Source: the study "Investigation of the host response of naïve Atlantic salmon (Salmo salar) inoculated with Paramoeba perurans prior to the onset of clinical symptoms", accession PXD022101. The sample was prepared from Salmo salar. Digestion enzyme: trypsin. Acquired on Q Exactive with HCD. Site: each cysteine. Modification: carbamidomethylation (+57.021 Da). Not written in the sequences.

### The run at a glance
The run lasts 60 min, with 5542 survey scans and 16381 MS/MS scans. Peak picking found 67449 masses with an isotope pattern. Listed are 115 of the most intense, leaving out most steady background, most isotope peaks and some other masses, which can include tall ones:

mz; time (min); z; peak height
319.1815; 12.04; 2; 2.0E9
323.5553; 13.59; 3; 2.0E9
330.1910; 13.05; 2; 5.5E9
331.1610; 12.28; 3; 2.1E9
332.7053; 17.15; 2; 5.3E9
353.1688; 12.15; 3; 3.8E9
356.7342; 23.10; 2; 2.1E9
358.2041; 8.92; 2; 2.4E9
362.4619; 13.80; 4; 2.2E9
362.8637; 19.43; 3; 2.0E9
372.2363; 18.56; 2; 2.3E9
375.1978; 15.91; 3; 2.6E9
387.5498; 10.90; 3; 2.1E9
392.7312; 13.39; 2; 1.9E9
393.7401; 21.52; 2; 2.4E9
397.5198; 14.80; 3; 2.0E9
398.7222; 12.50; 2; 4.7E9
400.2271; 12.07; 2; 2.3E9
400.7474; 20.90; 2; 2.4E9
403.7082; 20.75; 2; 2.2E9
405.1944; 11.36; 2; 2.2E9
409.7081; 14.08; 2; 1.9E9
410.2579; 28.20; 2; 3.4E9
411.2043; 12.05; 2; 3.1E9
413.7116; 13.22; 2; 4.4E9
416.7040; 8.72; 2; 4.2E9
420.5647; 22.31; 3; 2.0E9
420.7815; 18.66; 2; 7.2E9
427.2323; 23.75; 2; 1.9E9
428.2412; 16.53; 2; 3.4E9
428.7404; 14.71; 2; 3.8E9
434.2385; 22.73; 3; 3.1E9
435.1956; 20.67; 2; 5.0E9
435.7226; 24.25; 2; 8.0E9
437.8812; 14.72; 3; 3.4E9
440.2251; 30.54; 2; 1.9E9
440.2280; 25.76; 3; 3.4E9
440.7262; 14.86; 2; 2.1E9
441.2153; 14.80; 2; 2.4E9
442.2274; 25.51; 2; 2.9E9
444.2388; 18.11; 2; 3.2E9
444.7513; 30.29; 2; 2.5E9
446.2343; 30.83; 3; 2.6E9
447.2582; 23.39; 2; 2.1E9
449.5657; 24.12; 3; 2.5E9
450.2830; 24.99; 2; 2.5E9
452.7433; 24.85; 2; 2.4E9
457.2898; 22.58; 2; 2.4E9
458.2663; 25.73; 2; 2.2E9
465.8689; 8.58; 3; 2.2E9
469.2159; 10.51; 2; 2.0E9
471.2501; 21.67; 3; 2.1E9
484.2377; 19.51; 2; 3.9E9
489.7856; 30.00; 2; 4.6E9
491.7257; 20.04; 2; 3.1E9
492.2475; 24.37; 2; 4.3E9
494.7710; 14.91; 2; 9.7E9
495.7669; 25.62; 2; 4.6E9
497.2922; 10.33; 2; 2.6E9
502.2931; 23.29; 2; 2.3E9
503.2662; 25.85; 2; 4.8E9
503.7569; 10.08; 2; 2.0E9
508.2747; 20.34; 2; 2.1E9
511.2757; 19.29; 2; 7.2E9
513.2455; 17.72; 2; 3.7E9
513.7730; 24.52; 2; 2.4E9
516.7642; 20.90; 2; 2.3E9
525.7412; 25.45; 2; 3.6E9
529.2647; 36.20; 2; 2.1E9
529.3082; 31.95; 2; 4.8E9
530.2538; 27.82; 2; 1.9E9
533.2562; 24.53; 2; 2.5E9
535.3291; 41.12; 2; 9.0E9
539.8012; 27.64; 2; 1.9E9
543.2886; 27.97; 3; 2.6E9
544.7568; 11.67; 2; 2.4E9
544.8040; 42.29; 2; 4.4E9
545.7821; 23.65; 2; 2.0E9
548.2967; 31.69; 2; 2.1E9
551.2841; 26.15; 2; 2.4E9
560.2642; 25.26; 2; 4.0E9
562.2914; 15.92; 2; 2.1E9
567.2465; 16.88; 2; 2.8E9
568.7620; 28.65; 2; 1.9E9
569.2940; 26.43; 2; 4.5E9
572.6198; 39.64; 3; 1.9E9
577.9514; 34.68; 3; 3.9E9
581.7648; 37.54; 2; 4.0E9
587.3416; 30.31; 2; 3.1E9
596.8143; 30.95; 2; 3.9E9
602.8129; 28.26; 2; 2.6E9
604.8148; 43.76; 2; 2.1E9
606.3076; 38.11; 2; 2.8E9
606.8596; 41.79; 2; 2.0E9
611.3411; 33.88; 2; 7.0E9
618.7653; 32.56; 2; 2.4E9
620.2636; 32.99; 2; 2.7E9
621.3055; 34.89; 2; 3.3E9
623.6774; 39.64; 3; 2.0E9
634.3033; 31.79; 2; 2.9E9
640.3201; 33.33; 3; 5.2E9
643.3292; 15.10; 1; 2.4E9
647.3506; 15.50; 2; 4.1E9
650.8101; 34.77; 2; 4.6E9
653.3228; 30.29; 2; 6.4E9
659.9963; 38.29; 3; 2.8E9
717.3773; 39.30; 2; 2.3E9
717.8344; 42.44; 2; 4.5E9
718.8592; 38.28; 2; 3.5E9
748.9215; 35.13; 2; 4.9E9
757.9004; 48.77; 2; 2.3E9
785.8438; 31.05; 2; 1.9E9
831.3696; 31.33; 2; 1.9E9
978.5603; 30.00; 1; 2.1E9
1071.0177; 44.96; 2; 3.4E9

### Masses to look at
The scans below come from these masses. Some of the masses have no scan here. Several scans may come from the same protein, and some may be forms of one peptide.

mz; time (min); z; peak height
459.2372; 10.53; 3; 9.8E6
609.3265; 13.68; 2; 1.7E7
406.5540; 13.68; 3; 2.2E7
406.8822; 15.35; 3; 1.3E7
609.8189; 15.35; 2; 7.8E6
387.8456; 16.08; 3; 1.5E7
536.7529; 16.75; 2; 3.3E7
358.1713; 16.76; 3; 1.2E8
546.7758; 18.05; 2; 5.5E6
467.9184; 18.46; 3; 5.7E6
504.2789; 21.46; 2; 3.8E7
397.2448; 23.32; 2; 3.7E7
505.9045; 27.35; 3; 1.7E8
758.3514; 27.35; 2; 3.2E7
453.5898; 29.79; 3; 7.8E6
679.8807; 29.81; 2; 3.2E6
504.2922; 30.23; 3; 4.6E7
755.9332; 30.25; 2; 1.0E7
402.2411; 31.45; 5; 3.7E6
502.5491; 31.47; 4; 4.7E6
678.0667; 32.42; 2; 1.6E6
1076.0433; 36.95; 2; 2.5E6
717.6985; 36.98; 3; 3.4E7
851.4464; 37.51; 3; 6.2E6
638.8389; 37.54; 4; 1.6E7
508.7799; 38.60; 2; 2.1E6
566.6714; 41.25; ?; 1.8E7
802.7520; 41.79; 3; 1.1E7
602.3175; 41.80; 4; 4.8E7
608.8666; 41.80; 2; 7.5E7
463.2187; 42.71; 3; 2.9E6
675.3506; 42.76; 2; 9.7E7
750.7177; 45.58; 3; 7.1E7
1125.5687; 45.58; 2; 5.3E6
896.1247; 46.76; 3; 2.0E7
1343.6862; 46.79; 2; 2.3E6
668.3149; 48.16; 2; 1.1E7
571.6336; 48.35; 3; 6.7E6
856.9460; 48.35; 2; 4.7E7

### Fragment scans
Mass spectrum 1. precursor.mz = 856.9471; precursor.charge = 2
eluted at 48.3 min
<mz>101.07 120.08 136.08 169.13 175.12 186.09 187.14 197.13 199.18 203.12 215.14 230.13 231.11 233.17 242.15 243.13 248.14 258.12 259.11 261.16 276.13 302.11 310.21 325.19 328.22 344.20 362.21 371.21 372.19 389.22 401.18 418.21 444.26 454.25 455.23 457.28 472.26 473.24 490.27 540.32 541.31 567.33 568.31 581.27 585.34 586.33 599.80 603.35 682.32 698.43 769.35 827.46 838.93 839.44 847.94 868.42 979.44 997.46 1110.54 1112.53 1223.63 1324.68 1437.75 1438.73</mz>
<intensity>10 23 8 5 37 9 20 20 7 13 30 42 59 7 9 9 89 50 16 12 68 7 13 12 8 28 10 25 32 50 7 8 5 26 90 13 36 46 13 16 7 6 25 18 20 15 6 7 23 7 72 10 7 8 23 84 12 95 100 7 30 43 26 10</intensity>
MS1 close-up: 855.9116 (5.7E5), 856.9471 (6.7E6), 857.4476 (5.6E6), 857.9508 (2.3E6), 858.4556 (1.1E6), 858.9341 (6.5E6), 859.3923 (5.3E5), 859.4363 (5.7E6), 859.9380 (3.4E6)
Ions assigned: 101.07 (a1), 120.08 (imm F), 136.08 (imm Y), 175.12 (y1), 187.14 (int. LT-CO), 197.13 (int. LT-H2O), 215.14 (int. LT), 233.17 (int. FL-CO), 243.13 (int. LE), 248.14 (a2), 258.12 (b2-H2O), 259.11 (b2-NH3), 261.16 (int. FL), 276.13 (b2), 310.21 (int. LTL-H2O), 328.22 (int. LTL), 344.20 (int. FLT-H2O), 362.21 (int. FLT), 371.21 (b3-H2O), 372.19 (b3-NH3), 389.22 (b3), 401.18 (y3-NH3), 418.21 (y3), 472.26 (b4-H2O), 473.24 (b4-NH3), 490.27 (b4), 581.27 (y4), 585.34 (b5-H2O), 586.33 (b5-NH3), 603.35 (b5), 682.32 (y5), 698.43 (b6-H2O), 769.35 (y6), 827.46 (b7-H2O), 847.94 (precursor-H2O++), 868.42 (y7), 997.46 (y8), 1110.54 (y9), 1223.63 (y10), 1324.68 (y11), 1437.75 (y12)
Peptide: QFLTLLEVSTYNER, probability 0.99
Protein: Apolipoprotein B-100 isoform X1 (apobb.1, A0A1S3M8X5)

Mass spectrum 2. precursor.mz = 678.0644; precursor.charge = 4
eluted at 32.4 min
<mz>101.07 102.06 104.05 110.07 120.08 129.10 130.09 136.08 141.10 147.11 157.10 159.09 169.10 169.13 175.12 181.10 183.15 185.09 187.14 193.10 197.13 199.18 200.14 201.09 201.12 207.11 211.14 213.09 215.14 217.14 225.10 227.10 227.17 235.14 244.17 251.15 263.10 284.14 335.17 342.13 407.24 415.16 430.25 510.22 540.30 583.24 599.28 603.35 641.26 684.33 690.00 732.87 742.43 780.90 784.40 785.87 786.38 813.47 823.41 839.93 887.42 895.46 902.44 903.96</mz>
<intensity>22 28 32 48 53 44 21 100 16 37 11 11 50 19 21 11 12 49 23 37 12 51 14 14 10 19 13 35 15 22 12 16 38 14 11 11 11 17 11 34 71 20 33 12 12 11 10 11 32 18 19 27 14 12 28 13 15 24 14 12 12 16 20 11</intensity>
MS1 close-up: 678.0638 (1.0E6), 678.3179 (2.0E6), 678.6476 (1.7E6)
Ions assigned: 102.06 (imm E), 104.05 (imm M), 110.07 (imm H), 120.08 (imm F), 129.10 (y1-H2O), 130.09 (y1-NH3), 147.11 (y1), 159.09 (imm W), 185.09 (a2), 207.11 (y3-NH3++), 213.09 (b2), 342.13 (b3), 430.25 (y3), 510.22 (b5), 641.26 (b6), 690.00 (y18+++), 742.43 (y6), 785.87 (y13++), 902.44 (y7)
Peptide: DPEPAMPPTTTAESPFHCPSKPWK picked at isotope +1, probability 0.90
Protein: Kininogen-1 (LOC106613935, A0A1S3T6N2)

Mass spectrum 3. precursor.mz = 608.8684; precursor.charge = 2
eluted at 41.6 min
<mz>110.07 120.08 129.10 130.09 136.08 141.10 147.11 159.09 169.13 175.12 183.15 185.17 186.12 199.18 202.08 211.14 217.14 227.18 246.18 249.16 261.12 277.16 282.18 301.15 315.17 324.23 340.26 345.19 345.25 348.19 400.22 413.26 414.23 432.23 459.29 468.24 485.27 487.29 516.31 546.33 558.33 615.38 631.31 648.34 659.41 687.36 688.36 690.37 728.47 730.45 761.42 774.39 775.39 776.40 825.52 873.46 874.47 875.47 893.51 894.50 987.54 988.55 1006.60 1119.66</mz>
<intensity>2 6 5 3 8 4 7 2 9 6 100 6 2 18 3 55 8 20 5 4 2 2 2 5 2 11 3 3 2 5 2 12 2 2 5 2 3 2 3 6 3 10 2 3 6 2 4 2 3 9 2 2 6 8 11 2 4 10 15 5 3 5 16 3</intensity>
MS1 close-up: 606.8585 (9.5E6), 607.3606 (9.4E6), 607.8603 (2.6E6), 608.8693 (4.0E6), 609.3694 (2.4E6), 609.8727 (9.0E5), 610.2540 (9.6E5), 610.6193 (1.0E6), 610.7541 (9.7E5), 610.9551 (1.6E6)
Ions assigned: 129.10 (y1-H2O), 130.09 (y1-NH3), 136.08 (imm Y), 147.11 (y1), 183.15 (a2), 199.18 (int. IL-CO), 202.08 (int. SN), 211.14 (b2), 227.18 (int. IL), 246.18 (y2), 249.16 (int. LY-CO), 277.16 (int. LY), 301.15 (int. SNV), 315.17 (int. LSN), 324.23 (b3), 345.25 (y3), 348.19 (int. LYA), 400.22 (int. SNVV), 414.23 (int. LSNV), 459.29 (y4), 487.29 (b4), 546.33 (y5), 558.33 (b5), 659.41 (y6), 730.45 (y7), 893.51 (y8), 1006.60 (y9)
Peptide: PILYALSNVVK, probability 0.99
Protein: Apolipoprotein B-100 isoform X1 (apobb.1, A0A1S3M8X5)

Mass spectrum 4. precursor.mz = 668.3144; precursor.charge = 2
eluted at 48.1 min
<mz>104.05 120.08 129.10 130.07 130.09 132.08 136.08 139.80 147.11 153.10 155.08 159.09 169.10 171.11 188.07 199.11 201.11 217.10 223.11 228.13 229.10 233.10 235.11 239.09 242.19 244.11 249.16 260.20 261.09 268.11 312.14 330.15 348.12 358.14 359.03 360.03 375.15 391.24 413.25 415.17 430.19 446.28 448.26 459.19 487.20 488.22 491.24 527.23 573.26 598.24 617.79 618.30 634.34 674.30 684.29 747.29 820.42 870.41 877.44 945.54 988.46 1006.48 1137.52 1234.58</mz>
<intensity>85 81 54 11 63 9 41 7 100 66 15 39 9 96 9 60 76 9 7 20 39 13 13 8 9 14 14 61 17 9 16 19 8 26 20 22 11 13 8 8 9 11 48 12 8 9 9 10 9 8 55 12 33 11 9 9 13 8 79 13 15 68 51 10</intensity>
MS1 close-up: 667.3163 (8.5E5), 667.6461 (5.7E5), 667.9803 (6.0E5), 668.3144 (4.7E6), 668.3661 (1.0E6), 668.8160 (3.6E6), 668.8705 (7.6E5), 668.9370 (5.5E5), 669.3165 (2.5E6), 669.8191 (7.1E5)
Ions assigned: 104.05 (imm M), 129.10 (y1-H2O), 130.09 (y1-NH3), 147.11 (y1), 159.09 (imm W), 171.11 (a2), 199.11 (b2), 201.11 (int. PM-CO), 229.10 (int. PM), 233.10 (int. ME-CO), 242.19 (y2-H2O), 244.11 (int. GW), 260.20 (y2), 261.09 (int. ME), 312.14 (b3-H2O), 330.15 (b3), 358.14 (int. PME), 375.15 (int. WGM), 391.24 (y3), 415.17 (int. PMEG), 448.26 (y4), 459.19 (b4), 617.79 (y10++), 634.34 (y5), 684.29 (b6-H2O), 820.42 (y6), 877.44 (y7), 988.46 (y8-H2O), 1006.48 (y8), 1137.52 (y9), 1234.58 (y10)
Peptide: TPMEGWWGMIK, probability 0.99
Protein: Complement factor H (LOC106599177, A0A1S3R0V0)

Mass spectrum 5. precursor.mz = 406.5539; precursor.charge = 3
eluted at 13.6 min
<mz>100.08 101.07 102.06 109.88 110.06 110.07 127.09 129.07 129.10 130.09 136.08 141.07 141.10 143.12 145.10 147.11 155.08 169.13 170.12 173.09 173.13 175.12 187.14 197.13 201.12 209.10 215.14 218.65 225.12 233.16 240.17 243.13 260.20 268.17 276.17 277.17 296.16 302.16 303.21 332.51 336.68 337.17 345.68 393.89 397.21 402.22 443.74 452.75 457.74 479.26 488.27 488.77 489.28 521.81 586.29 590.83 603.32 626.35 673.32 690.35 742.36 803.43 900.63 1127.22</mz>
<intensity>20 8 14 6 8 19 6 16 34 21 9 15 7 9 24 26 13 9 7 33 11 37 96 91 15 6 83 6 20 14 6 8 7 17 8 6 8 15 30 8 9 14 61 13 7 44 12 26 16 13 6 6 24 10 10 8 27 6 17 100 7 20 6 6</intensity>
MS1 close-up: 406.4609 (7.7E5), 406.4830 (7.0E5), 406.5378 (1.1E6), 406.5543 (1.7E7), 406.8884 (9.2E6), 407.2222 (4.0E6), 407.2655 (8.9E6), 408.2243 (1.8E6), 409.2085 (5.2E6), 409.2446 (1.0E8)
Ions assigned: 102.06 (a1), 145.10 (int. AT-CO), 155.08 (int. AT-H2O), 173.09 (int. AT), 173.13 (int. LS-CO), 175.12 (y1), 201.12 (int. LS), 215.14 (a2), 225.12 (b2-H2O), 243.13 (b2), 296.16 (b3-H2O), 302.16 (y5++), 303.21 (y2), 336.68 (y6-H2O++), 337.17 (y6-NH3++), 345.68 (y6++), 397.21 (b4-H2O), 402.22 (y7++), 443.74 (y8-H2O++), 452.75 (y8++), 479.26 (y9-H2O++), 489.28 (y4), 586.29 (y5-NH3), 603.32 (y5), 673.32 (y6-NH3), 690.35 (y6), 803.43 (y7)
Peptide: ELATLSNGEKR, probability 0.99
Protein: Apolipoprotein B-100 isoform X1 (apobb.1, A0A1S3M8X5)

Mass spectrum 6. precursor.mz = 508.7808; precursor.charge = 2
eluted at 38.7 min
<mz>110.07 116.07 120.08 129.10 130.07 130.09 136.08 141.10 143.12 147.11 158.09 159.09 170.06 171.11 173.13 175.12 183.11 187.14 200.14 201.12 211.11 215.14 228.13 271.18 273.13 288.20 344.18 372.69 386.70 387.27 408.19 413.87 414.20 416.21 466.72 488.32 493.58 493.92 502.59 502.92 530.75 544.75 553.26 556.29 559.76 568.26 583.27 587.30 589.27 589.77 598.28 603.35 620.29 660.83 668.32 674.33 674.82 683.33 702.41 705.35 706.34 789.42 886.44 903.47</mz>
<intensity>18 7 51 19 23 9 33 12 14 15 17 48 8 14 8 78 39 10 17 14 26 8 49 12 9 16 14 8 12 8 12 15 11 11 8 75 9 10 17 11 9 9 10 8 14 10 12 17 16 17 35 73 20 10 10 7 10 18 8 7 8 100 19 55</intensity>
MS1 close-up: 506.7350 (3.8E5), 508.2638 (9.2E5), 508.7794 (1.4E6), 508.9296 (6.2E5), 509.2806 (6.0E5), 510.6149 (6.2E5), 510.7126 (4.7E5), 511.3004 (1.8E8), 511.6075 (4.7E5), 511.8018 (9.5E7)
Ions assigned: 158.09 (y1-NH3), 159.09 (imm W), 173.13 (int. TV-CO), 175.12 (y1), 183.11 (int. TV-H2O), 200.14 (a2), 201.12 (int. TV), 211.11 (b2-NH3), 228.13 (b2), 271.18 (y2-NH3), 288.20 (y2), 387.27 (y3), 488.32 (y4), 603.35 (y5), 789.42 (y6), 886.44 (y7-NH3), 903.47 (y7)
Peptide: INWDTVLR, probability 0.99
Protein: asparaginase (lpp60, A0A1S3SNY5)

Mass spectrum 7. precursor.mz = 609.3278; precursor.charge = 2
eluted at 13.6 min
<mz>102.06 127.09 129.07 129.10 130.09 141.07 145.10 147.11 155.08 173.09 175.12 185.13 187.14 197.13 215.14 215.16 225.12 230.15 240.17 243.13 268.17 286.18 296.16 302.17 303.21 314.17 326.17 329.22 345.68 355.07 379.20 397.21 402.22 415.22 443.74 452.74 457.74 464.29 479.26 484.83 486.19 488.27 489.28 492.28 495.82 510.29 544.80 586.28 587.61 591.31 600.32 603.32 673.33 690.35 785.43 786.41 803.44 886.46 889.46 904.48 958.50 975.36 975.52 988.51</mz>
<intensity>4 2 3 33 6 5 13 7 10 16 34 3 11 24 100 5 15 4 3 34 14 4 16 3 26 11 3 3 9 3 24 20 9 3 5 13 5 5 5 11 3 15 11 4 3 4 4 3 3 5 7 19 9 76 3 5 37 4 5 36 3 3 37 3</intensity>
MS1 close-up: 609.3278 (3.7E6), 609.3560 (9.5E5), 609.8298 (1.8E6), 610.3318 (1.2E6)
The same neutral mass as scan 5, at another charge and at about the same time. The peaks in common include that scan's y4, y5, y5++, y6, y6++, y7, y7++ and y8++.
Ions assigned: 102.06 (a1), 145.10 (int. AT-CO), 155.08 (int. AT-H2O), 173.09 (int. AT), 175.12 (y1), 185.13 (int. LA), 215.14 (a2), 225.12 (b2-H2O), 243.13 (b2), 286.18 (a3), 296.16 (b3-H2O), 302.17 (y5++), 303.21 (y2), 314.17 (b3), 345.68 (y6++), 397.21 (b4-H2O), 402.22 (y7++), 415.22 (b4), 443.74 (y8-H2O++), 452.74 (y8++), 479.26 (y9-H2O++), 488.27 (y9++), 489.28 (y4), 510.29 (b5-H2O), 544.80 (y10++), 600.32 (precursor-H2O++), 603.32 (y5), 673.33 (y6-NH3), 690.35 (y6), 785.43 (y7-H2O), 803.44 (y7), 886.46 (y8-H2O), 904.48 (y8), 958.50 (y9-NH3), 975.52 (y9)
Peptide: ELATLSNGEKR, probability 0.99
Protein: Apolipoprotein B-100 isoform X1 (apobb.1, A0A1S3M8X5)

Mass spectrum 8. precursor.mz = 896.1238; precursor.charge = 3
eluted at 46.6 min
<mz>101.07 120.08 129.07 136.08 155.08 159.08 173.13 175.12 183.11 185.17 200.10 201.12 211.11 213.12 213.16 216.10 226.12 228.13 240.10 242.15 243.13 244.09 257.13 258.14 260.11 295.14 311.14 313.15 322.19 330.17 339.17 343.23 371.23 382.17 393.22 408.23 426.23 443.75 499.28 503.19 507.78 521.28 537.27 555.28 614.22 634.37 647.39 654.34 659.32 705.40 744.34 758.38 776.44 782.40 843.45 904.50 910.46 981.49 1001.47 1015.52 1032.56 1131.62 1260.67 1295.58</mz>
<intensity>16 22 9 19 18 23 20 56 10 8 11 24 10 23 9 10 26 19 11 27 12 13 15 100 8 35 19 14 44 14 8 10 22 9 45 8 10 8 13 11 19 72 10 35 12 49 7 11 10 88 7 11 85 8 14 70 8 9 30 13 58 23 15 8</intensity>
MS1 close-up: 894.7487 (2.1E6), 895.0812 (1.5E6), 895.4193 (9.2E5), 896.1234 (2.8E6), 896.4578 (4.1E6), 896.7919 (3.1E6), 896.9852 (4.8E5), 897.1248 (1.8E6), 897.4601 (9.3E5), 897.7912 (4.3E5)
Ions assigned: 101.07 (imm Q), 120.08 (imm F), 129.07 (int. GA), 155.08 (int. PG), 159.08 (b2), 173.13 (int. SL-CO), 175.12 (y1), 183.11 (int. SL-H2O), 185.17 (int. VI-CO), 200.10 (int. QA), 201.12 (int. SL), 213.16 (int. VI), 216.10 (int. GAS), 226.12 (int. PGA), 228.13 (int. VQ), 242.15 (int. IQ), 243.13 (int. LE), 244.09 (int. NE), 257.13 (int. QQ), 258.14 (b3), 260.11 (int. CV), 313.15 (int. PGAS), 322.19 (y2), 330.17 (int. SLE), 343.23 (a4), 371.23 (b4), 393.22 (y3), 426.23 (int. PGASL), 499.28 (b5), 503.19 (int. CVNE), 521.28 (y4), 555.28 (int. PGASLE), 634.37 (y5), 659.32 (b6), 705.40 (y6), 758.38 (b7), 776.44 (y7), 843.45 (y16++), 904.50 (y8), 1001.47 (b9), 1032.56 (y9), 1131.62 (y10), 1260.67 (y11)
Peptide: SAVIQCVNEPGASLEVQQAAIQAFR, probability 0.99
Protein: Apolipoprotein B-100 isoform X1 (apobb.1, A0A1S3M8X5)

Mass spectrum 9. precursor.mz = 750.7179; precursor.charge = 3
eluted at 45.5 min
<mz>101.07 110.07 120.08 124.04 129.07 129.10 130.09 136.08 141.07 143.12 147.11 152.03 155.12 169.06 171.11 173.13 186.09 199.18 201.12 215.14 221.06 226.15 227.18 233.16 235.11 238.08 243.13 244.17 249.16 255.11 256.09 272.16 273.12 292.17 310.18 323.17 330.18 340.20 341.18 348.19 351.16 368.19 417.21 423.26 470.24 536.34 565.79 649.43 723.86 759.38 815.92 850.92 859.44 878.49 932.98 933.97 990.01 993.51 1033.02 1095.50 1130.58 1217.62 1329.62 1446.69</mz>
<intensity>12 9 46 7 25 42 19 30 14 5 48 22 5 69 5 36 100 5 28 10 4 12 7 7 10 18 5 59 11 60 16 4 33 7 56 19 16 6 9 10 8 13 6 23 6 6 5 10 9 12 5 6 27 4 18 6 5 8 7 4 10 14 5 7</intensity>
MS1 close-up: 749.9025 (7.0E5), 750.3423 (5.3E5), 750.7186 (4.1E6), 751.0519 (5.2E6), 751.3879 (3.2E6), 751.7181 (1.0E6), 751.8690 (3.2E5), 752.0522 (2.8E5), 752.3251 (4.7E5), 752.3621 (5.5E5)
Ions assigned: 101.07 (imm Q), 110.07 (imm H), 120.08 (imm F), 129.10 (y1-H2O), 130.09 (y1-NH3), 136.08 (imm Y), 147.11 (y1), 169.06 (b2-NH3), 173.13 (int. SL-CO), 186.09 (b2), 199.18 (int. LL-CO), 201.12 (int. SL), 227.18 (int. LL), 235.11 (int. FS), 255.11 (b3-H2O), 256.09 (b3-NH3), 272.16 (int. SLA), 273.12 (b3), 292.17 (y2-H2O), 310.18 (y2), 330.18 (int. SLF-H2O), 348.19 (int. SLF), 368.19 (b4-H2O), 423.26 (y3), 536.34 (y4), 565.79 (y9++), 649.43 (y5), 723.86 (y12++), 759.38 (y13++), 815.92 (y14++), 850.92 (y15-NH3++), 859.44 (y15++), 878.49 (y7), 932.98 (y16++), 1033.02 (y18++), 1130.58 (y9), 1217.62 (y10)
Peptide: GQSLFSLATQSHDNDLLLYK, probability 0.99
Protein: Pentraxin family member (LOC100136583, P79905)

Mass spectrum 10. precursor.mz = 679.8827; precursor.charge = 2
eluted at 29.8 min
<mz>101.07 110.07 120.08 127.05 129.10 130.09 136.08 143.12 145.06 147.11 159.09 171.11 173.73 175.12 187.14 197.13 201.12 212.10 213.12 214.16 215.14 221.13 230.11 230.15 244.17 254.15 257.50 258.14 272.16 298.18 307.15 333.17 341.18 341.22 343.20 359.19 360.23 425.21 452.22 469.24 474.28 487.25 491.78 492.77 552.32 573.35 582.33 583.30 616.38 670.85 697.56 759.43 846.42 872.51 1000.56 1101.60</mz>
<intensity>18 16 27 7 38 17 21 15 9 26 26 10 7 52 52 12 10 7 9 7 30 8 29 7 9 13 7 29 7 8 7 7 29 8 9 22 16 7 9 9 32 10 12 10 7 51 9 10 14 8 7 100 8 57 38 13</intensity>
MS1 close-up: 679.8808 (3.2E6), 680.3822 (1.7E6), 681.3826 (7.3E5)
Ions assigned: 101.07 (imm Q), 127.05 (b2-H2O), 143.12 (int. GL-CO), 145.06 (b2), 159.09 (imm W), 171.11 (int. GL), 175.12 (y1), 187.14 (int. LT-CO), 197.13 (int. LT-H2O), 212.10 (int. TQ-H2O), 215.14 (int. LT), 230.11 (int. TQ), 230.15 (a3), 258.14 (b3), 341.18 (b4-H2O), 343.20 (int. LTQ), 359.19 (b4), 360.23 (y3), 469.24 (b5-H2O), 474.28 (y4), 487.25 (b5), 573.35 (y5), 582.33 (b6-H2O), 583.30 (b6-NH3), 759.43 (y6), 872.51 (y7), 1000.56 (y8), 1101.60 (y9)
Peptide: SGLTQLWVNGKR, probability 0.99
Protein: Pentraxin family member (LOC100136583, P79905)

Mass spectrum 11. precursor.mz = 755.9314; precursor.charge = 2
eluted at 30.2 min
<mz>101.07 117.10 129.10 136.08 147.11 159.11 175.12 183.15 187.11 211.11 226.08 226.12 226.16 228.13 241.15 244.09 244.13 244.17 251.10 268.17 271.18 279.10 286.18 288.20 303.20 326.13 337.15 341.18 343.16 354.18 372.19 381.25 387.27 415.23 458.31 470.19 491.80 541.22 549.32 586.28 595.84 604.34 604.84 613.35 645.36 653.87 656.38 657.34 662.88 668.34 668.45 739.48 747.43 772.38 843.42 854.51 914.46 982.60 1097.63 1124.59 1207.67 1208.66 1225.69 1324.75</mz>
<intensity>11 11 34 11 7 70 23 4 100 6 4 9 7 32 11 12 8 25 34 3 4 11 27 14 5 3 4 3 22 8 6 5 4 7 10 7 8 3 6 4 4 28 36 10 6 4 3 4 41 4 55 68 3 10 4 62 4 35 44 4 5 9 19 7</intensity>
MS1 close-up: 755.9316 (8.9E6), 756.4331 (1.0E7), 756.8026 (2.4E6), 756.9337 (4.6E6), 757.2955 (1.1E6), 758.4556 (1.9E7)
Ions assigned: 101.07 (imm Q), 159.11 (a2), 175.12 (y1), 187.11 (b2), 228.13 (int. VQ), 244.09 (int. QD), 244.13 (int. DK), 268.17 (b3-H2O), 271.18 (y2-NH3), 286.18 (b3), 288.20 (y2), 343.16 (int. VQD), 372.19 (int. QDK), 381.25 (int. PLAV), 387.27 (y3), 458.31 (y4), 491.80 (y9++), 549.32 (y10++), 604.34 (y11-H2O++), 604.84 (y11-NH3++), 613.35 (y11++), 653.87 (y12-H2O++), 662.88 (y12++), 668.45 (y6), 739.48 (y7), 772.38 (b7), 843.42 (b8), 854.51 (y8), 982.60 (y9), 1097.63 (y10), 1124.59 (b11), 1207.67 (y11-H2O), 1208.66 (y11-NH3), 1225.69 (y11), 1324.75 (y12)
Peptide: SVVQDKDAPLAVLR, probability 0.99
Protein: Apolipoprotein B-100 isoform X1 (apobb.1, A0A1S3M8X5)

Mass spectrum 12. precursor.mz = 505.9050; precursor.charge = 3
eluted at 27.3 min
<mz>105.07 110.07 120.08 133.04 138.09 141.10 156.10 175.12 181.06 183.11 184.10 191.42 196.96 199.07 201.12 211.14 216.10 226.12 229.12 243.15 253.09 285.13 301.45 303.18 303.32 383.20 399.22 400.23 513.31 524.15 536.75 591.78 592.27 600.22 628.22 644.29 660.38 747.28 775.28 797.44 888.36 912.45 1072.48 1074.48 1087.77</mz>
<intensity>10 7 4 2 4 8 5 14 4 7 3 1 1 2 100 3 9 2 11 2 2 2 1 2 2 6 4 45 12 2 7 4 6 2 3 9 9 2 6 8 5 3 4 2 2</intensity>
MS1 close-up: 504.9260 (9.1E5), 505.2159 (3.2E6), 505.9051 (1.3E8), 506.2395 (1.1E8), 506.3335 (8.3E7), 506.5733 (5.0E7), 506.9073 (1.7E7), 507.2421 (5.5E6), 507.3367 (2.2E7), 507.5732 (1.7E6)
Ions assigned: 110.07 (imm H), 120.08 (imm F), 133.04 (imm C(cam)), 175.12 (y1), 201.12 (a2), 211.14 (int. IP), 216.10 (int. SQ), 226.12 (int. PQ), 229.12 (b2), 253.09 (int. DH), 285.13 (int. HF), 303.18 (y2), 383.20 (y3-NH3), 399.22 (y6++), 400.23 (y3), 513.31 (y4), 536.75 (y8++), 591.78 (y9-H2O++), 592.27 (y9-NH3++), 644.29 (y10++), 660.38 (y5), 797.44 (y6)
Peptide: DLSQCDHFIPQR, probability 0.99
Protein: Apolipoprotein B-100 isoform X1 (apobb.1, A0A1S3M8X5)

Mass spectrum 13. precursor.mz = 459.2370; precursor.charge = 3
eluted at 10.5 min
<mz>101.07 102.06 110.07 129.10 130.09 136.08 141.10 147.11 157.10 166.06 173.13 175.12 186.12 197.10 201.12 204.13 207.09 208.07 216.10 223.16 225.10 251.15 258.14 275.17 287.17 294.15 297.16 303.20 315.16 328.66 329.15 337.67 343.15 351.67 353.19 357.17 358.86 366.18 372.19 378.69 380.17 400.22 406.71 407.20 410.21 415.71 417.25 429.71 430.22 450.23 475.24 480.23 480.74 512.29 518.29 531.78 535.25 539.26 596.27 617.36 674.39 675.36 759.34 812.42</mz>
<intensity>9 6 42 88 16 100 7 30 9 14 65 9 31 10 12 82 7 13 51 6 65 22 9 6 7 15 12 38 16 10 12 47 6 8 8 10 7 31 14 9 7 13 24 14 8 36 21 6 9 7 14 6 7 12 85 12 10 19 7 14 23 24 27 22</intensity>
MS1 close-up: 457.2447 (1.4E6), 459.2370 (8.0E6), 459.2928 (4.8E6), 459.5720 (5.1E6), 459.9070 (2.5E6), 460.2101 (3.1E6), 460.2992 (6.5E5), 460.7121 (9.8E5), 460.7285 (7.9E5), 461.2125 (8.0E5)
Ions assigned: 102.06 (imm E), 110.07 (imm H), 129.10 (y1-H2O), 130.09 (y1-NH3), 136.08 (imm Y), 147.11 (y1), 157.10 (int. GV), 173.13 (int. VT-CO), 186.12 (y2-H2O), 197.10 (a2), 201.12 (int. VT), 204.13 (y2), 207.09 (b2-H2O), 216.10 (int. TN), 225.10 (b2), 258.14 (int. GVT), 297.16 (int. KGE-H2O), 303.20 (y3), 315.16 (int. KGE), 343.15 (b6-NH3++), 351.67 (b6++), 353.19 (b3), 372.19 (int. GVTN), 380.17 (b7++), 400.22 (y4-NH3), 410.21 (b4), 417.25 (y4), 429.71 (b8++), 430.22 (y12+++), 518.29 (y5), 539.26 (b5), 617.36 (y6), 674.39 (y7), 759.34 (b7)
Peptide: SHKGEYGVTNVGK, probability 0.99
Protein: Apolipoprotein B-100 isoform X1 (apobb.1, A0A1S3M8X5)

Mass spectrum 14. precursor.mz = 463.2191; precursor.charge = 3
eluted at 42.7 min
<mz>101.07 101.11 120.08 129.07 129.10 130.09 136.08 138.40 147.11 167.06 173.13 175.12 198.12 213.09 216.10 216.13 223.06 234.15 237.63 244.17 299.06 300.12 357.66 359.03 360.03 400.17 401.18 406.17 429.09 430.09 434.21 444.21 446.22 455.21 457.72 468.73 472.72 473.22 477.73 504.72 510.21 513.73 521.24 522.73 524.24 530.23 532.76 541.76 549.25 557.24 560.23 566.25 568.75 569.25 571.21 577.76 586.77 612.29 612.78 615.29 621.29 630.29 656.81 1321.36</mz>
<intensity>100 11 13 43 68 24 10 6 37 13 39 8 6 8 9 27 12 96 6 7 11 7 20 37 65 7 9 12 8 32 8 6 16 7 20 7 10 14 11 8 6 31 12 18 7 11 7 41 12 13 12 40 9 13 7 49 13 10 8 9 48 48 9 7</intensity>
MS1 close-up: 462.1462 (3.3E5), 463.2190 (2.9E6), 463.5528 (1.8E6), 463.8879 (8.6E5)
Ions assigned: 101.07 (a2), 101.11 (imm K), 120.08 (imm F), 129.07 (b2), 129.10 (y1-H2O), 130.09 (y1-NH3), 147.11 (y1), 216.10 (b3), 216.13 (y2-H2O), 234.15 (y2), 444.21 (b5), 472.72 (y8++), 521.24 (y9-H2O++), 530.23 (y9++), 586.77 (y10++), 621.29 (y11-H2O++), 630.29 (y11++), 656.81 (y12-H2O++)
Peptide: GASLDFISLPDSK with a calcium ion in place of two protons (+37.947 Da); the site is not settled, probability 0.90
Protein: Pentraxin family member (LOC100136583, P79905)

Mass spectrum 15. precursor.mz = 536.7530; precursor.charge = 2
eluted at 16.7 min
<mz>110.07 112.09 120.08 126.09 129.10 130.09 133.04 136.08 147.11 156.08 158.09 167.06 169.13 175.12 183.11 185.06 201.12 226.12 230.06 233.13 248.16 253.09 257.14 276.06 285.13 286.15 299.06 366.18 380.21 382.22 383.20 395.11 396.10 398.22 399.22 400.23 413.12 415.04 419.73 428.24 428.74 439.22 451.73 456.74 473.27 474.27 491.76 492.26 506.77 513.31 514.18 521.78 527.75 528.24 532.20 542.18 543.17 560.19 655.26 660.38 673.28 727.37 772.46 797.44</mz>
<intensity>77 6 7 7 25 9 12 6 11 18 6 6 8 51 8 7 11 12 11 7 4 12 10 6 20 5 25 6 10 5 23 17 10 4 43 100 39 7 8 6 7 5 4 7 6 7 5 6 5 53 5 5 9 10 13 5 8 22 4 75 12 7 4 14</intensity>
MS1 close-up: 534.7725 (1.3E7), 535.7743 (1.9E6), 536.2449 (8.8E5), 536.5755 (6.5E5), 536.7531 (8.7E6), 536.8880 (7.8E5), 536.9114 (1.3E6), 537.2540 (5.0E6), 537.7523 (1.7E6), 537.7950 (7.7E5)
Relative to scan 12, this peptide measures about 443.20 Da lighter. Shared peaks include scan 12's y1, y3, y4, y5, y6 and y6++.
Ions assigned: 110.07 (imm H), 112.09 (imm R-NH3), 120.08 (imm F), 133.04 (a1), 158.09 (y1-NH3), 175.12 (y1), 226.12 (int. PQ), 253.09 (int. DH), 257.14 (int. HF-CO), 276.06 (b2), 285.13 (int. HF), 286.15 (y2-NH3), 382.22 (y3-H2O), 383.20 (y3-NH3), 395.11 (b3-H2O), 398.22 (int. HFI), 399.22 (y6++), 400.23 (y3), 413.12 (b3), 456.74 (y7++), 513.31 (y4), 527.75 (precursor-H2O++), 528.24 (precursor-NH3++), 532.20 (a4), 542.18 (b4-H2O), 560.19 (b4), 655.26 (b5-H2O), 660.38 (y5), 673.28 (b5), 797.44 (y6)
Peptide: CDHFIPQR, probability 0.99
Protein: Apolipoprotein B-100 isoform X1 (apobb.1, A0A1S3M8X5)

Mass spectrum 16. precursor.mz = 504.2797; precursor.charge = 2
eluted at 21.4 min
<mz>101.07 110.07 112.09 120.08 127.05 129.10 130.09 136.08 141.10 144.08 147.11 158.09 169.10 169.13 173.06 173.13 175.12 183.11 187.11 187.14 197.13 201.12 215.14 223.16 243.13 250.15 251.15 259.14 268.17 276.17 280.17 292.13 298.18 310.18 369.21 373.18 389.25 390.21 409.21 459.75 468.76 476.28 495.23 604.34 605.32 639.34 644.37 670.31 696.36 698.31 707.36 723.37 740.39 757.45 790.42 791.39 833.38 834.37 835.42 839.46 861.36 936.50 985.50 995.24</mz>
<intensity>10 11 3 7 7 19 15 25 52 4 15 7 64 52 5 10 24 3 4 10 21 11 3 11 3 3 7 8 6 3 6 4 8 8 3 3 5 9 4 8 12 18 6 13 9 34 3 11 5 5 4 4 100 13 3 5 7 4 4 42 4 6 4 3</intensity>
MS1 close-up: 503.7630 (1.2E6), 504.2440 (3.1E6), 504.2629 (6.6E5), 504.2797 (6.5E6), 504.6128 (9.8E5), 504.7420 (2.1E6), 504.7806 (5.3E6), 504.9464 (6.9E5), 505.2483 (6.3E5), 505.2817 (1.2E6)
Ions assigned: 112.09 (imm R-NH3), 136.08 (imm Y), 141.10 (a2), 158.09 (y1-NH3), 169.10 (b2), 169.13 (int. PV-CO), 173.13 (int. VT-CO), 175.12 (y1), 183.11 (int. VT-H2O), 187.14 (int. IT-CO), 197.13 (int. PV), 201.12 (int. VT), 215.14 (int. IT), 250.15 (b3-H2O), 259.14 (y2-NH3), 268.17 (b3), 276.17 (y2), 280.17 (int. PVT-H2O), 298.18 (int. PVT), 369.21 (b4), 389.25 (y3), 459.75 (y8-H2O++), 468.76 (y8++), 476.28 (y4), 639.34 (y5), 723.37 (y6-NH3), 740.39 (y6), 839.46 (y7), 936.50 (y8)
Peptide: APVTYSITR, probability 0.99
Protein: Kininogen-1 (LOC106613935, A0A1S3T6N2)

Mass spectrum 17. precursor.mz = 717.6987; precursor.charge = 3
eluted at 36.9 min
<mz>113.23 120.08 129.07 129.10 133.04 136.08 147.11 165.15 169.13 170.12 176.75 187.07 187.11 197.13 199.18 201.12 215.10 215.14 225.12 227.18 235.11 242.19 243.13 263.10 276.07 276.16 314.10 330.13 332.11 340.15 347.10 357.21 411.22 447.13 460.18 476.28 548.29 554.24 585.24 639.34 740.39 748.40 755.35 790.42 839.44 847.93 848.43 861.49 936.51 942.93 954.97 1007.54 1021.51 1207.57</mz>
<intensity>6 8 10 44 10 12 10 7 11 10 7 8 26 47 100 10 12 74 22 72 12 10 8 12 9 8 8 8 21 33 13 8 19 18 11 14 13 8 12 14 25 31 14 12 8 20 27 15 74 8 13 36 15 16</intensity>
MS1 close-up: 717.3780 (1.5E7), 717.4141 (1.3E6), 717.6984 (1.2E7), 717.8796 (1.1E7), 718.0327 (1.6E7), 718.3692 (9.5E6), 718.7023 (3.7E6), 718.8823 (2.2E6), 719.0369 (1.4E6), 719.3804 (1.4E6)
Relative to scan 16, this peptide measures about 1143.53 Da heavier. The peaks in common include scan 16's y2, y4, y5, y6 and y8.
Ions assigned: 136.08 (imm Y), 215.14 (a2), 225.12 (b2-H2O), 243.13 (b2), 276.16 (y2), 314.10 (int. DSE-H2O), 330.13 (int. DVD), 332.11 (int. DSE), 340.15 (b3-H2O), 357.21 (int. DLK), 411.22 (y7-H2O++), 447.13 (int. DSED), 476.28 (y4), 554.24 (b5-H2O), 639.34 (y5), 740.39 (y6), 790.42 (y14++), 847.93 (y15++), 848.43 (y15++ M+1), 936.51 (y8), 954.97 (y17++), 1007.54 (y9)
Peptide: EIDVDSEDLKAPVTYSITR, probability 0.99
Protein: Kininogen-1 (LOC106613935, A0A1S3T6N2)
Further peaks fit a co-eluting peptide: LLADCITVCVAAK/2 at m/z 717.38, with 147.11 (y1), 227.18 (b2), 548.29 (y5), 748.40 (y7), 861.49 (y8), 1021.51 (y9), 1207.57 (y11)

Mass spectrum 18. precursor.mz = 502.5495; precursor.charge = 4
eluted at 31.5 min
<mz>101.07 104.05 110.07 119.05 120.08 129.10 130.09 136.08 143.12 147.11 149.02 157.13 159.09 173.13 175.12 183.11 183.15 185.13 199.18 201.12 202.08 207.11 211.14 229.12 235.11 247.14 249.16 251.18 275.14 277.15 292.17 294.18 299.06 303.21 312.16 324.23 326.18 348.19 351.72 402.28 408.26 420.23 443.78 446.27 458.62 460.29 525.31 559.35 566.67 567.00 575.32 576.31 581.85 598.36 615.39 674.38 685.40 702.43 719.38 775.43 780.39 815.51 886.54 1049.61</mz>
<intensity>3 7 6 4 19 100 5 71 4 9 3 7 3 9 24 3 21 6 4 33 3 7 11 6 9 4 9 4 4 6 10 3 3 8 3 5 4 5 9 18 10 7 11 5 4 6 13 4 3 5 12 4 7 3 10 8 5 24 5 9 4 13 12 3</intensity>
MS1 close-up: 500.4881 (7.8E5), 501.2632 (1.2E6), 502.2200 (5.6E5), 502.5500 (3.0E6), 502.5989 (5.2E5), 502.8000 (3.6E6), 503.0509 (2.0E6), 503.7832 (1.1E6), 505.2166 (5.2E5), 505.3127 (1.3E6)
Ions assigned: 101.07 (imm Q), 136.08 (imm Y), 157.13 (int. AL-CO), 173.13 (int. LS-CO), 175.12 (y1), 183.11 (int. LS-H2O), 183.15 (int. PI-CO), 185.13 (int. AL), 201.12 (int. LS), 202.08 (int. SN), 207.11 (int. YA-CO), 211.14 (int. PI), 235.11 (int. YA), 249.16 (int. LY-CO), 251.18 (y4++), 275.14 (b2-NH3), 277.15 (int. LY), 292.17 (b2), 303.21 (y2), 324.23 (int. PIL), 348.19 (int. LYA), 351.72 (y6++), 402.28 (y3), 408.26 (y7++), 420.23 (b3), 443.78 (y8++), 525.31 (y9++), 581.85 (y10++), 598.36 (y5-NH3), 615.39 (y5), 685.40 (y6-NH3), 702.43 (y6), 815.51 (y7), 886.54 (y8), 1049.61 (y9)
Peptide: YKQSKPILYALSNVVKR, probability 0.98
Protein: Apolipoprotein B-100 isoform X1 (apobb.1, A0A1S3M8X5)

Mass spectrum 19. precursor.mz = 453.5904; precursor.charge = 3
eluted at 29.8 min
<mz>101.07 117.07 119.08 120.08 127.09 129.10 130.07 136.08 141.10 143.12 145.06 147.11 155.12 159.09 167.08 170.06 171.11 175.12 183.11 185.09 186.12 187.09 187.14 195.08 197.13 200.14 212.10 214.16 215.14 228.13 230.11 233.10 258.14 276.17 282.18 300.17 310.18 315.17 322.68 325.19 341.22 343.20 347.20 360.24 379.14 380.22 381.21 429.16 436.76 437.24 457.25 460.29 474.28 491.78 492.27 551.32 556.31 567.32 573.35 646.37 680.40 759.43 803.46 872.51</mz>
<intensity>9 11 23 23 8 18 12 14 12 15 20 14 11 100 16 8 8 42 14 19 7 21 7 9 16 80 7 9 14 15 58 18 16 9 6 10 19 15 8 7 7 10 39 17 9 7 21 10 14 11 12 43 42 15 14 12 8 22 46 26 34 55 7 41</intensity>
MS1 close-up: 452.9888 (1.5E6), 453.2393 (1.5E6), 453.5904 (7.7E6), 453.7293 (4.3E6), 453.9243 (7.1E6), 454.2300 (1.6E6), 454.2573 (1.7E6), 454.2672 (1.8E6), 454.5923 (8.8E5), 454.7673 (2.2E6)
The same neutral mass as scan 10, in a different charge state and at about the same time. The peaks in common include that scan's b2, b3, y1, y3, y4, y5, y6 and y7.
Ions assigned: 101.07 (imm Q), 117.07 (a2), 145.06 (b2), 159.09 (imm W), 175.12 (y1), 258.14 (b3), 325.19 (int. LTQ-H2O), 343.20 (int. LTQ), 360.24 (y3), 380.22 (y6++), 436.76 (y7++), 457.25 (y4-NH3), 474.28 (y4), 492.27 (y8-NH3++), 551.32 (y9++), 556.31 (y5-NH3), 573.35 (y5), 759.43 (y6), 872.51 (y7)
Peptide: SGLTQLWVNGKR, probability 0.99
Protein: Pentraxin family member (LOC100136583, P79905)

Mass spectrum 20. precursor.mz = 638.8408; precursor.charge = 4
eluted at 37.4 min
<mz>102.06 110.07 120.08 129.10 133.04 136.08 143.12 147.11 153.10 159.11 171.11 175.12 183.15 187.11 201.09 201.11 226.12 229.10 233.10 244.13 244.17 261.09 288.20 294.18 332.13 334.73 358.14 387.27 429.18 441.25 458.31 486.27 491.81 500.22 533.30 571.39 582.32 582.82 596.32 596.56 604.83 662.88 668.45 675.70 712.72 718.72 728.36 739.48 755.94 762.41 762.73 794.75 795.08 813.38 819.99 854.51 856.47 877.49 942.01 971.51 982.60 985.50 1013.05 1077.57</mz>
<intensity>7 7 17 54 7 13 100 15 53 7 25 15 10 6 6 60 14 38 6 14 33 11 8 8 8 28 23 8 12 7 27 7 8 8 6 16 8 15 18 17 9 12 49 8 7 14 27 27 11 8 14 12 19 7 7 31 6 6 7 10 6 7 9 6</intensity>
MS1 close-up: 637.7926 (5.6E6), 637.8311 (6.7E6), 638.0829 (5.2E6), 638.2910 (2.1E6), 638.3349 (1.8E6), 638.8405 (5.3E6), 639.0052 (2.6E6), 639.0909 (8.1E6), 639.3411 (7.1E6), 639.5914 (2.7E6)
Against scan 11, the neutral mass is about 1041.49 Da heavier. Recurring here: scan 11's y3, y4, y6, y7, y8, y9, y9++ and y12++.
Ions assigned: 102.06 (imm E), 143.12 (a2), 153.10 (b2-H2O), 159.11 (int. SV-CO), 171.11 (b2), 175.12 (y1), 187.11 (int. SV), 201.09 (int. EA), 201.11 (int. PM-CO), 229.10 (int. PM), 233.10 (int. ME-CO), 244.13 (int. DK), 261.09 (int. ME), 288.20 (y2), 332.13 (int. MEA), 334.73 (y6++), 358.14 (int. PME), 387.27 (y3), 429.18 (int. PMEA), 458.31 (y4), 491.81 (y9++), 500.22 (int. PMEAA), 571.39 (y5), 596.32 (y22++++), 596.56 (y22++++ M+1), 604.83 (y11-NH3++), 662.88 (y12++), 668.45 (y6), 675.70 (y19+++), 718.72 (y20+++), 728.36 (b14++), 739.48 (y7), 755.94 (y14++), 762.41 (y21+++), 794.75 (y22+++), 795.08 (y22+++ M+1), 819.99 (y15++), 854.51 (y8), 877.49 (y16++), 942.01 (y17++), 982.60 (y9), 1013.05 (y19++), 1077.57 (y20++)
Peptide: GLPMEAAEDKSVVQDKDAPLAVLR, probability 0.99
Protein: Apolipoprotein B-100 isoform X1 (apobb.1, A0A1S3M8X5)

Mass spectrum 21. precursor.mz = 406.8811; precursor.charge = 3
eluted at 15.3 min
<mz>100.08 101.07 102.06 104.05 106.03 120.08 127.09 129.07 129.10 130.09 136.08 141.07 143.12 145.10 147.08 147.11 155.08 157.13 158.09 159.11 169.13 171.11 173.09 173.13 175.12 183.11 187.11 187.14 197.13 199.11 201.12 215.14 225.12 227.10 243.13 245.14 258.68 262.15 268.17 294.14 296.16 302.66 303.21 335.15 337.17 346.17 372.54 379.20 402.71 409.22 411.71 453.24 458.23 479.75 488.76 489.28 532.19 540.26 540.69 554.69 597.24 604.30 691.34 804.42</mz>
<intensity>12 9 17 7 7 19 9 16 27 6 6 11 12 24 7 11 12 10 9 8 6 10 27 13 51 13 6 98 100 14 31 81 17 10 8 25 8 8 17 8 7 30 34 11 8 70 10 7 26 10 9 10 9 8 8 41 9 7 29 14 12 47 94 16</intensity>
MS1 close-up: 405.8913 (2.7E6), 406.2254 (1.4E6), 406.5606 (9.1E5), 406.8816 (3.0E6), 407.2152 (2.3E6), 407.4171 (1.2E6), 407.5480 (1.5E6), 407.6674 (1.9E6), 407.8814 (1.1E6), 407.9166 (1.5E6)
Compared with scan 7, the neutral mass is about 0.98 Da heavier. Recurring here: scan 7's b2, y1, y2 and y4. Moved by the same mass, divided by the ion's charge: that scan's y5 to 604.30, y5++ to 302.66, y6 to 691.34, y6++ to 346.17, y7 to 804.42.
Ions assigned: 102.06 (a1), 145.10 (int. AT-CO), 155.08 (int. AT-H2O), 158.09 (y1-NH3), 173.09 (int. AT), 173.13 (int. LS-CO), 175.12 (y1), 183.11 (int. LS-H2O), 201.12 (int. LS), 215.14 (a2), 225.12 (b2-H2O), 243.13 (b2), 245.14 (y4++), 294.14 (y5-NH3++), 296.16 (b3-H2O), 302.66 (y5++), 303.21 (y2), 337.17 (y6-H2O++), 346.17 (y6++), 402.71 (y7++), 453.24 (y8++), 479.75 (y9-H2O++), 488.76 (y9++), 489.28 (y4), 604.30 (y5), 691.34 (y6), 804.42 (y7)
Peptide: ELATLSN(deam)GEKR, probability 0.99
Protein: Apolipoprotein B-100 isoform X1 (apobb.1, A0A1S3M8X5)

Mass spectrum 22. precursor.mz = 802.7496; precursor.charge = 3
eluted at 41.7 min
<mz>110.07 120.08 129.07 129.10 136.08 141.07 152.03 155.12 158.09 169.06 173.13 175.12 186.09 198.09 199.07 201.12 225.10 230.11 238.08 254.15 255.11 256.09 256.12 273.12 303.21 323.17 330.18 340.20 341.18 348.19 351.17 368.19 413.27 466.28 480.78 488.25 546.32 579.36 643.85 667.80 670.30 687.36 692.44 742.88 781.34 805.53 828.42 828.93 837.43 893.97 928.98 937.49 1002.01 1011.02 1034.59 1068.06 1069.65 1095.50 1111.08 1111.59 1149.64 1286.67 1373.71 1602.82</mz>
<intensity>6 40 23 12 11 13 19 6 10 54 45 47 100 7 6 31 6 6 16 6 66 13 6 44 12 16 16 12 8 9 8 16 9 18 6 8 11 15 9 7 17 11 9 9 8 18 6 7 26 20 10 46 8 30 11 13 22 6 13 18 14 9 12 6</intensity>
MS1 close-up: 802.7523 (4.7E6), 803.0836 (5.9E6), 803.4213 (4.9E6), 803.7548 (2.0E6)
Relative to scan 9, the neutral mass is about 156.10 Da heavier. Recurring here: scan 9's b2 and b3. Moved by the same mass: scan 9's y1 to 303.21 (y2 here), y2 to 466.28 (y3 here), y3 to 579.36 (y4 here), y4 to 692.44 (y5 here), y5 to 805.53 (y6 here).
Ions assigned: 110.07 (imm H), 120.08 (imm F), 136.08 (imm Y), 158.09 (a2), 169.06 (b2-NH3), 173.13 (int. SL-CO), 175.12 (y1), 186.09 (b2), 201.12 (int. SL), 225.10 (int. SH), 230.11 (int. TQ), 255.11 (b3-H2O), 256.09 (b3-NH3), 273.12 (b3), 303.21 (y2), 330.18 (int. SLF-H2O), 348.19 (int. SLF), 368.19 (b4-H2O), 466.28 (y3), 579.36 (y4), 643.85 (y10++), 687.36 (y11++), 692.44 (y5), 742.88 (y12-NH3++), 805.53 (y6), 828.42 (y14-H2O++), 828.93 (y14-NH3++), 837.43 (y14++), 893.97 (y15++), 928.98 (y16-NH3++), 937.49 (y16++), 1002.01 (y17-H2O++), 1011.02 (y17++), 1034.59 (y8), 1111.08 (y19++), 1149.64 (y9), 1286.67 (y10), 1373.71 (y11), 1602.82 (y13)
Peptide: GQSLFSLATQSHDNDLLLYKR, probability 0.99
Protein: Pentraxin family member (LOC100136583, P79905)

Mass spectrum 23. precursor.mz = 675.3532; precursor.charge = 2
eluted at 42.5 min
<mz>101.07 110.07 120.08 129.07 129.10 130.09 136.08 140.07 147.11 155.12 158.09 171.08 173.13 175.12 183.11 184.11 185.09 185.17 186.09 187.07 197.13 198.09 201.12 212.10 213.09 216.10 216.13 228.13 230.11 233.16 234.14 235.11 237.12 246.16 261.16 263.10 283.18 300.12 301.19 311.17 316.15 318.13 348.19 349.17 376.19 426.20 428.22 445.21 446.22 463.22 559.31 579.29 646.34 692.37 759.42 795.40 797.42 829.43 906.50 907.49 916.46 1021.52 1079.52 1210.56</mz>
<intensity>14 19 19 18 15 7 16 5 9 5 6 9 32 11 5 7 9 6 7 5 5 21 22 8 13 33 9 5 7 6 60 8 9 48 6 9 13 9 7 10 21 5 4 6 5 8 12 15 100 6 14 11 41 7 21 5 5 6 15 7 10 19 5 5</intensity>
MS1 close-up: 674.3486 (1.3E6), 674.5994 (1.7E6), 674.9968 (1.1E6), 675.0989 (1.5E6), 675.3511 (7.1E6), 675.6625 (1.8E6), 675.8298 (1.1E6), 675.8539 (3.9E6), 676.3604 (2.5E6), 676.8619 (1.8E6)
Against scan 14, the neutral mass is about 37.94 Da lighter. The peaks in common include scan 14's b2, b3, y1 and y2.
Ions assigned: 101.07 (a2), 120.08 (imm F), 129.07 (b2), 129.10 (y1-H2O), 130.09 (y1-NH3), 147.11 (y1), 173.13 (int. SL-CO), 183.11 (int. SL-H2O), 185.09 (int. PD-CO), 198.09 (b3-H2O), 201.12 (int. SL), 213.09 (int. PD), 216.10 (b3), 216.13 (y2-H2O), 233.16 (int. FI-CO), 234.14 (y2), 235.11 (int. DF-CO), 261.16 (int. FI), 263.10 (int. DF), 300.12 (int. PDS), 311.17 (b4-H2O), 316.15 (int. SLD), 348.19 (int. FIS), 349.17 (y3), 376.19 (int. LDF), 426.20 (b5-H2O), 428.22 (y4-H2O), 446.22 (y4), 463.22 (int. SLDF), 559.31 (y5), 646.34 (y6), 759.42 (y7), 906.50 (y8), 1021.52 (y9)
Peptide: GASLDFISLPDSK, probability 0.99
Protein: Pentraxin family member (LOC100136583, P79905)

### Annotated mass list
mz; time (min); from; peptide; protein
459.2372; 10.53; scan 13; SHKGEYGVTNVGK; apobb.1
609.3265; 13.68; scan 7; ELATLSNGEKR; apobb.1
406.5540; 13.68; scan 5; ELATLSNGEKR; apobb.1
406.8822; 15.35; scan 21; ELATLSN(deam)GEKR; apobb.1
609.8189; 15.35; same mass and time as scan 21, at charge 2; ELATLSN(deam)GEKR; apobb.1
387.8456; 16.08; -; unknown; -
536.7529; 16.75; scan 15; CDHFIPQR; apobb.1
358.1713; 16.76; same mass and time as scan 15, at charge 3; CDHFIPQR; apobb.1
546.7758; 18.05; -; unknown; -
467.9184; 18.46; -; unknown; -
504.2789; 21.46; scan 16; APVTYSITR; Kininogen-1 (A0A1S3T6N2)
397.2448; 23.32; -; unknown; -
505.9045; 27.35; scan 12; DLSQCDHFIPQR; apobb.1
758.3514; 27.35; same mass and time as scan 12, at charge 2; DLSQCDHFIPQR; apobb.1
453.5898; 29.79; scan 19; SGLTQLWVNGKR; Pentraxin family member (P79905)
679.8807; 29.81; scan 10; SGLTQLWVNGKR; Pentraxin family member (P79905)
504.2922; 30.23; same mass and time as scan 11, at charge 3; SVVQDKDAPLAVLR; apobb.1
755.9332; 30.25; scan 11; SVVQDKDAPLAVLR; apobb.1
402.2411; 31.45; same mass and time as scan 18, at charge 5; YKQSKPILYALSNVVKR; apobb.1
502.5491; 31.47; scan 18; YKQSKPILYALSNVVKR; apobb.1
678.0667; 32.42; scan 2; DPEPAMPPTTTAESPFHCPSKPWK picked at isotope +1; Kininogen-1 (A0A1S3T6N2)
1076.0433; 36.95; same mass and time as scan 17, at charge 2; EIDVDSEDLKAPVTYSITR; Kininogen-1 (A0A1S3T6N2)
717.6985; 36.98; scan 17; EIDVDSEDLKAPVTYSITR; Kininogen-1 (A0A1S3T6N2)
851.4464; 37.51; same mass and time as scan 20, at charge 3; GLPMEAAEDKSVVQDKDAPLAVLR; apobb.1
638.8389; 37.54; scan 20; GLPMEAAEDKSVVQDKDAPLAVLR; apobb.1
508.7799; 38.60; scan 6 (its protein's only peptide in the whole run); INWDTVLR; lpp60 (rests on one peptide)
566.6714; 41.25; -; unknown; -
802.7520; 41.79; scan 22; GQSLFSLATQSHDNDLLLYKR; Pentraxin family member (P79905)
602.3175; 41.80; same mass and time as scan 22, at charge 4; GQSLFSLATQSHDNDLLLYKR; Pentraxin family member (P79905)
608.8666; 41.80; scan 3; PILYALSNVVK; apobb.1
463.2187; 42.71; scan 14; GASLDFISLPDSK with a calcium ion in place of two protons (+37.947 Da); the site is not settled; Pentraxin family member (P79905)
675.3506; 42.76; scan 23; GASLDFISLPDSK; Pentraxin family member (P79905)
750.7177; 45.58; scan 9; GQSLFSLATQSHDNDLLLYK; Pentraxin family member (P79905)
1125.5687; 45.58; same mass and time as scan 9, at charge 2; GQSLFSLATQSHDNDLLLYK; Pentraxin family member (P79905)
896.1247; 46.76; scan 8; SAVIQCVNEPGASLEVQQAAIQAFR; apobb.1
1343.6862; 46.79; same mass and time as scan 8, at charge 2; SAVIQCVNEPGASLEVQQAAIQAFR; apobb.1
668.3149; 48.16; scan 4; TPMEGWWGMIK; Complement factor H (A0A1S3R0V0)
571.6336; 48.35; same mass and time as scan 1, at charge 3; QFLTLLEVSTYNER; apobb.1
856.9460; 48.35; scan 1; QFLTLLEVSTYNER; apobb.1

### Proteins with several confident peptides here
- Scans 1, 3, 5, 7, 8, 11, 12, 13, 15, 18, 20 and 21: 10 peptides of Apolipoprotein B-100 isoform X1 (apobb.1, A0A1S3M8X5). These scans cover residues 196-207, 259-285, 296-330, 421-437 and 493-517 of its 3630 residues.
- Scans 2, 16 and 17: 3 peptides of Kininogen-1 (LOC106613935, A0A1S3T6N2). These scans cover residues 153-171 and 313-336 of its 371 residues.
- Scans 9, 10, 14, 19, 22 and 23: 4 peptides of Pentraxin family member (LOC100136583, P79905). These scans cover residues 70-90, 101-113 and 127-138 of its 236 residues.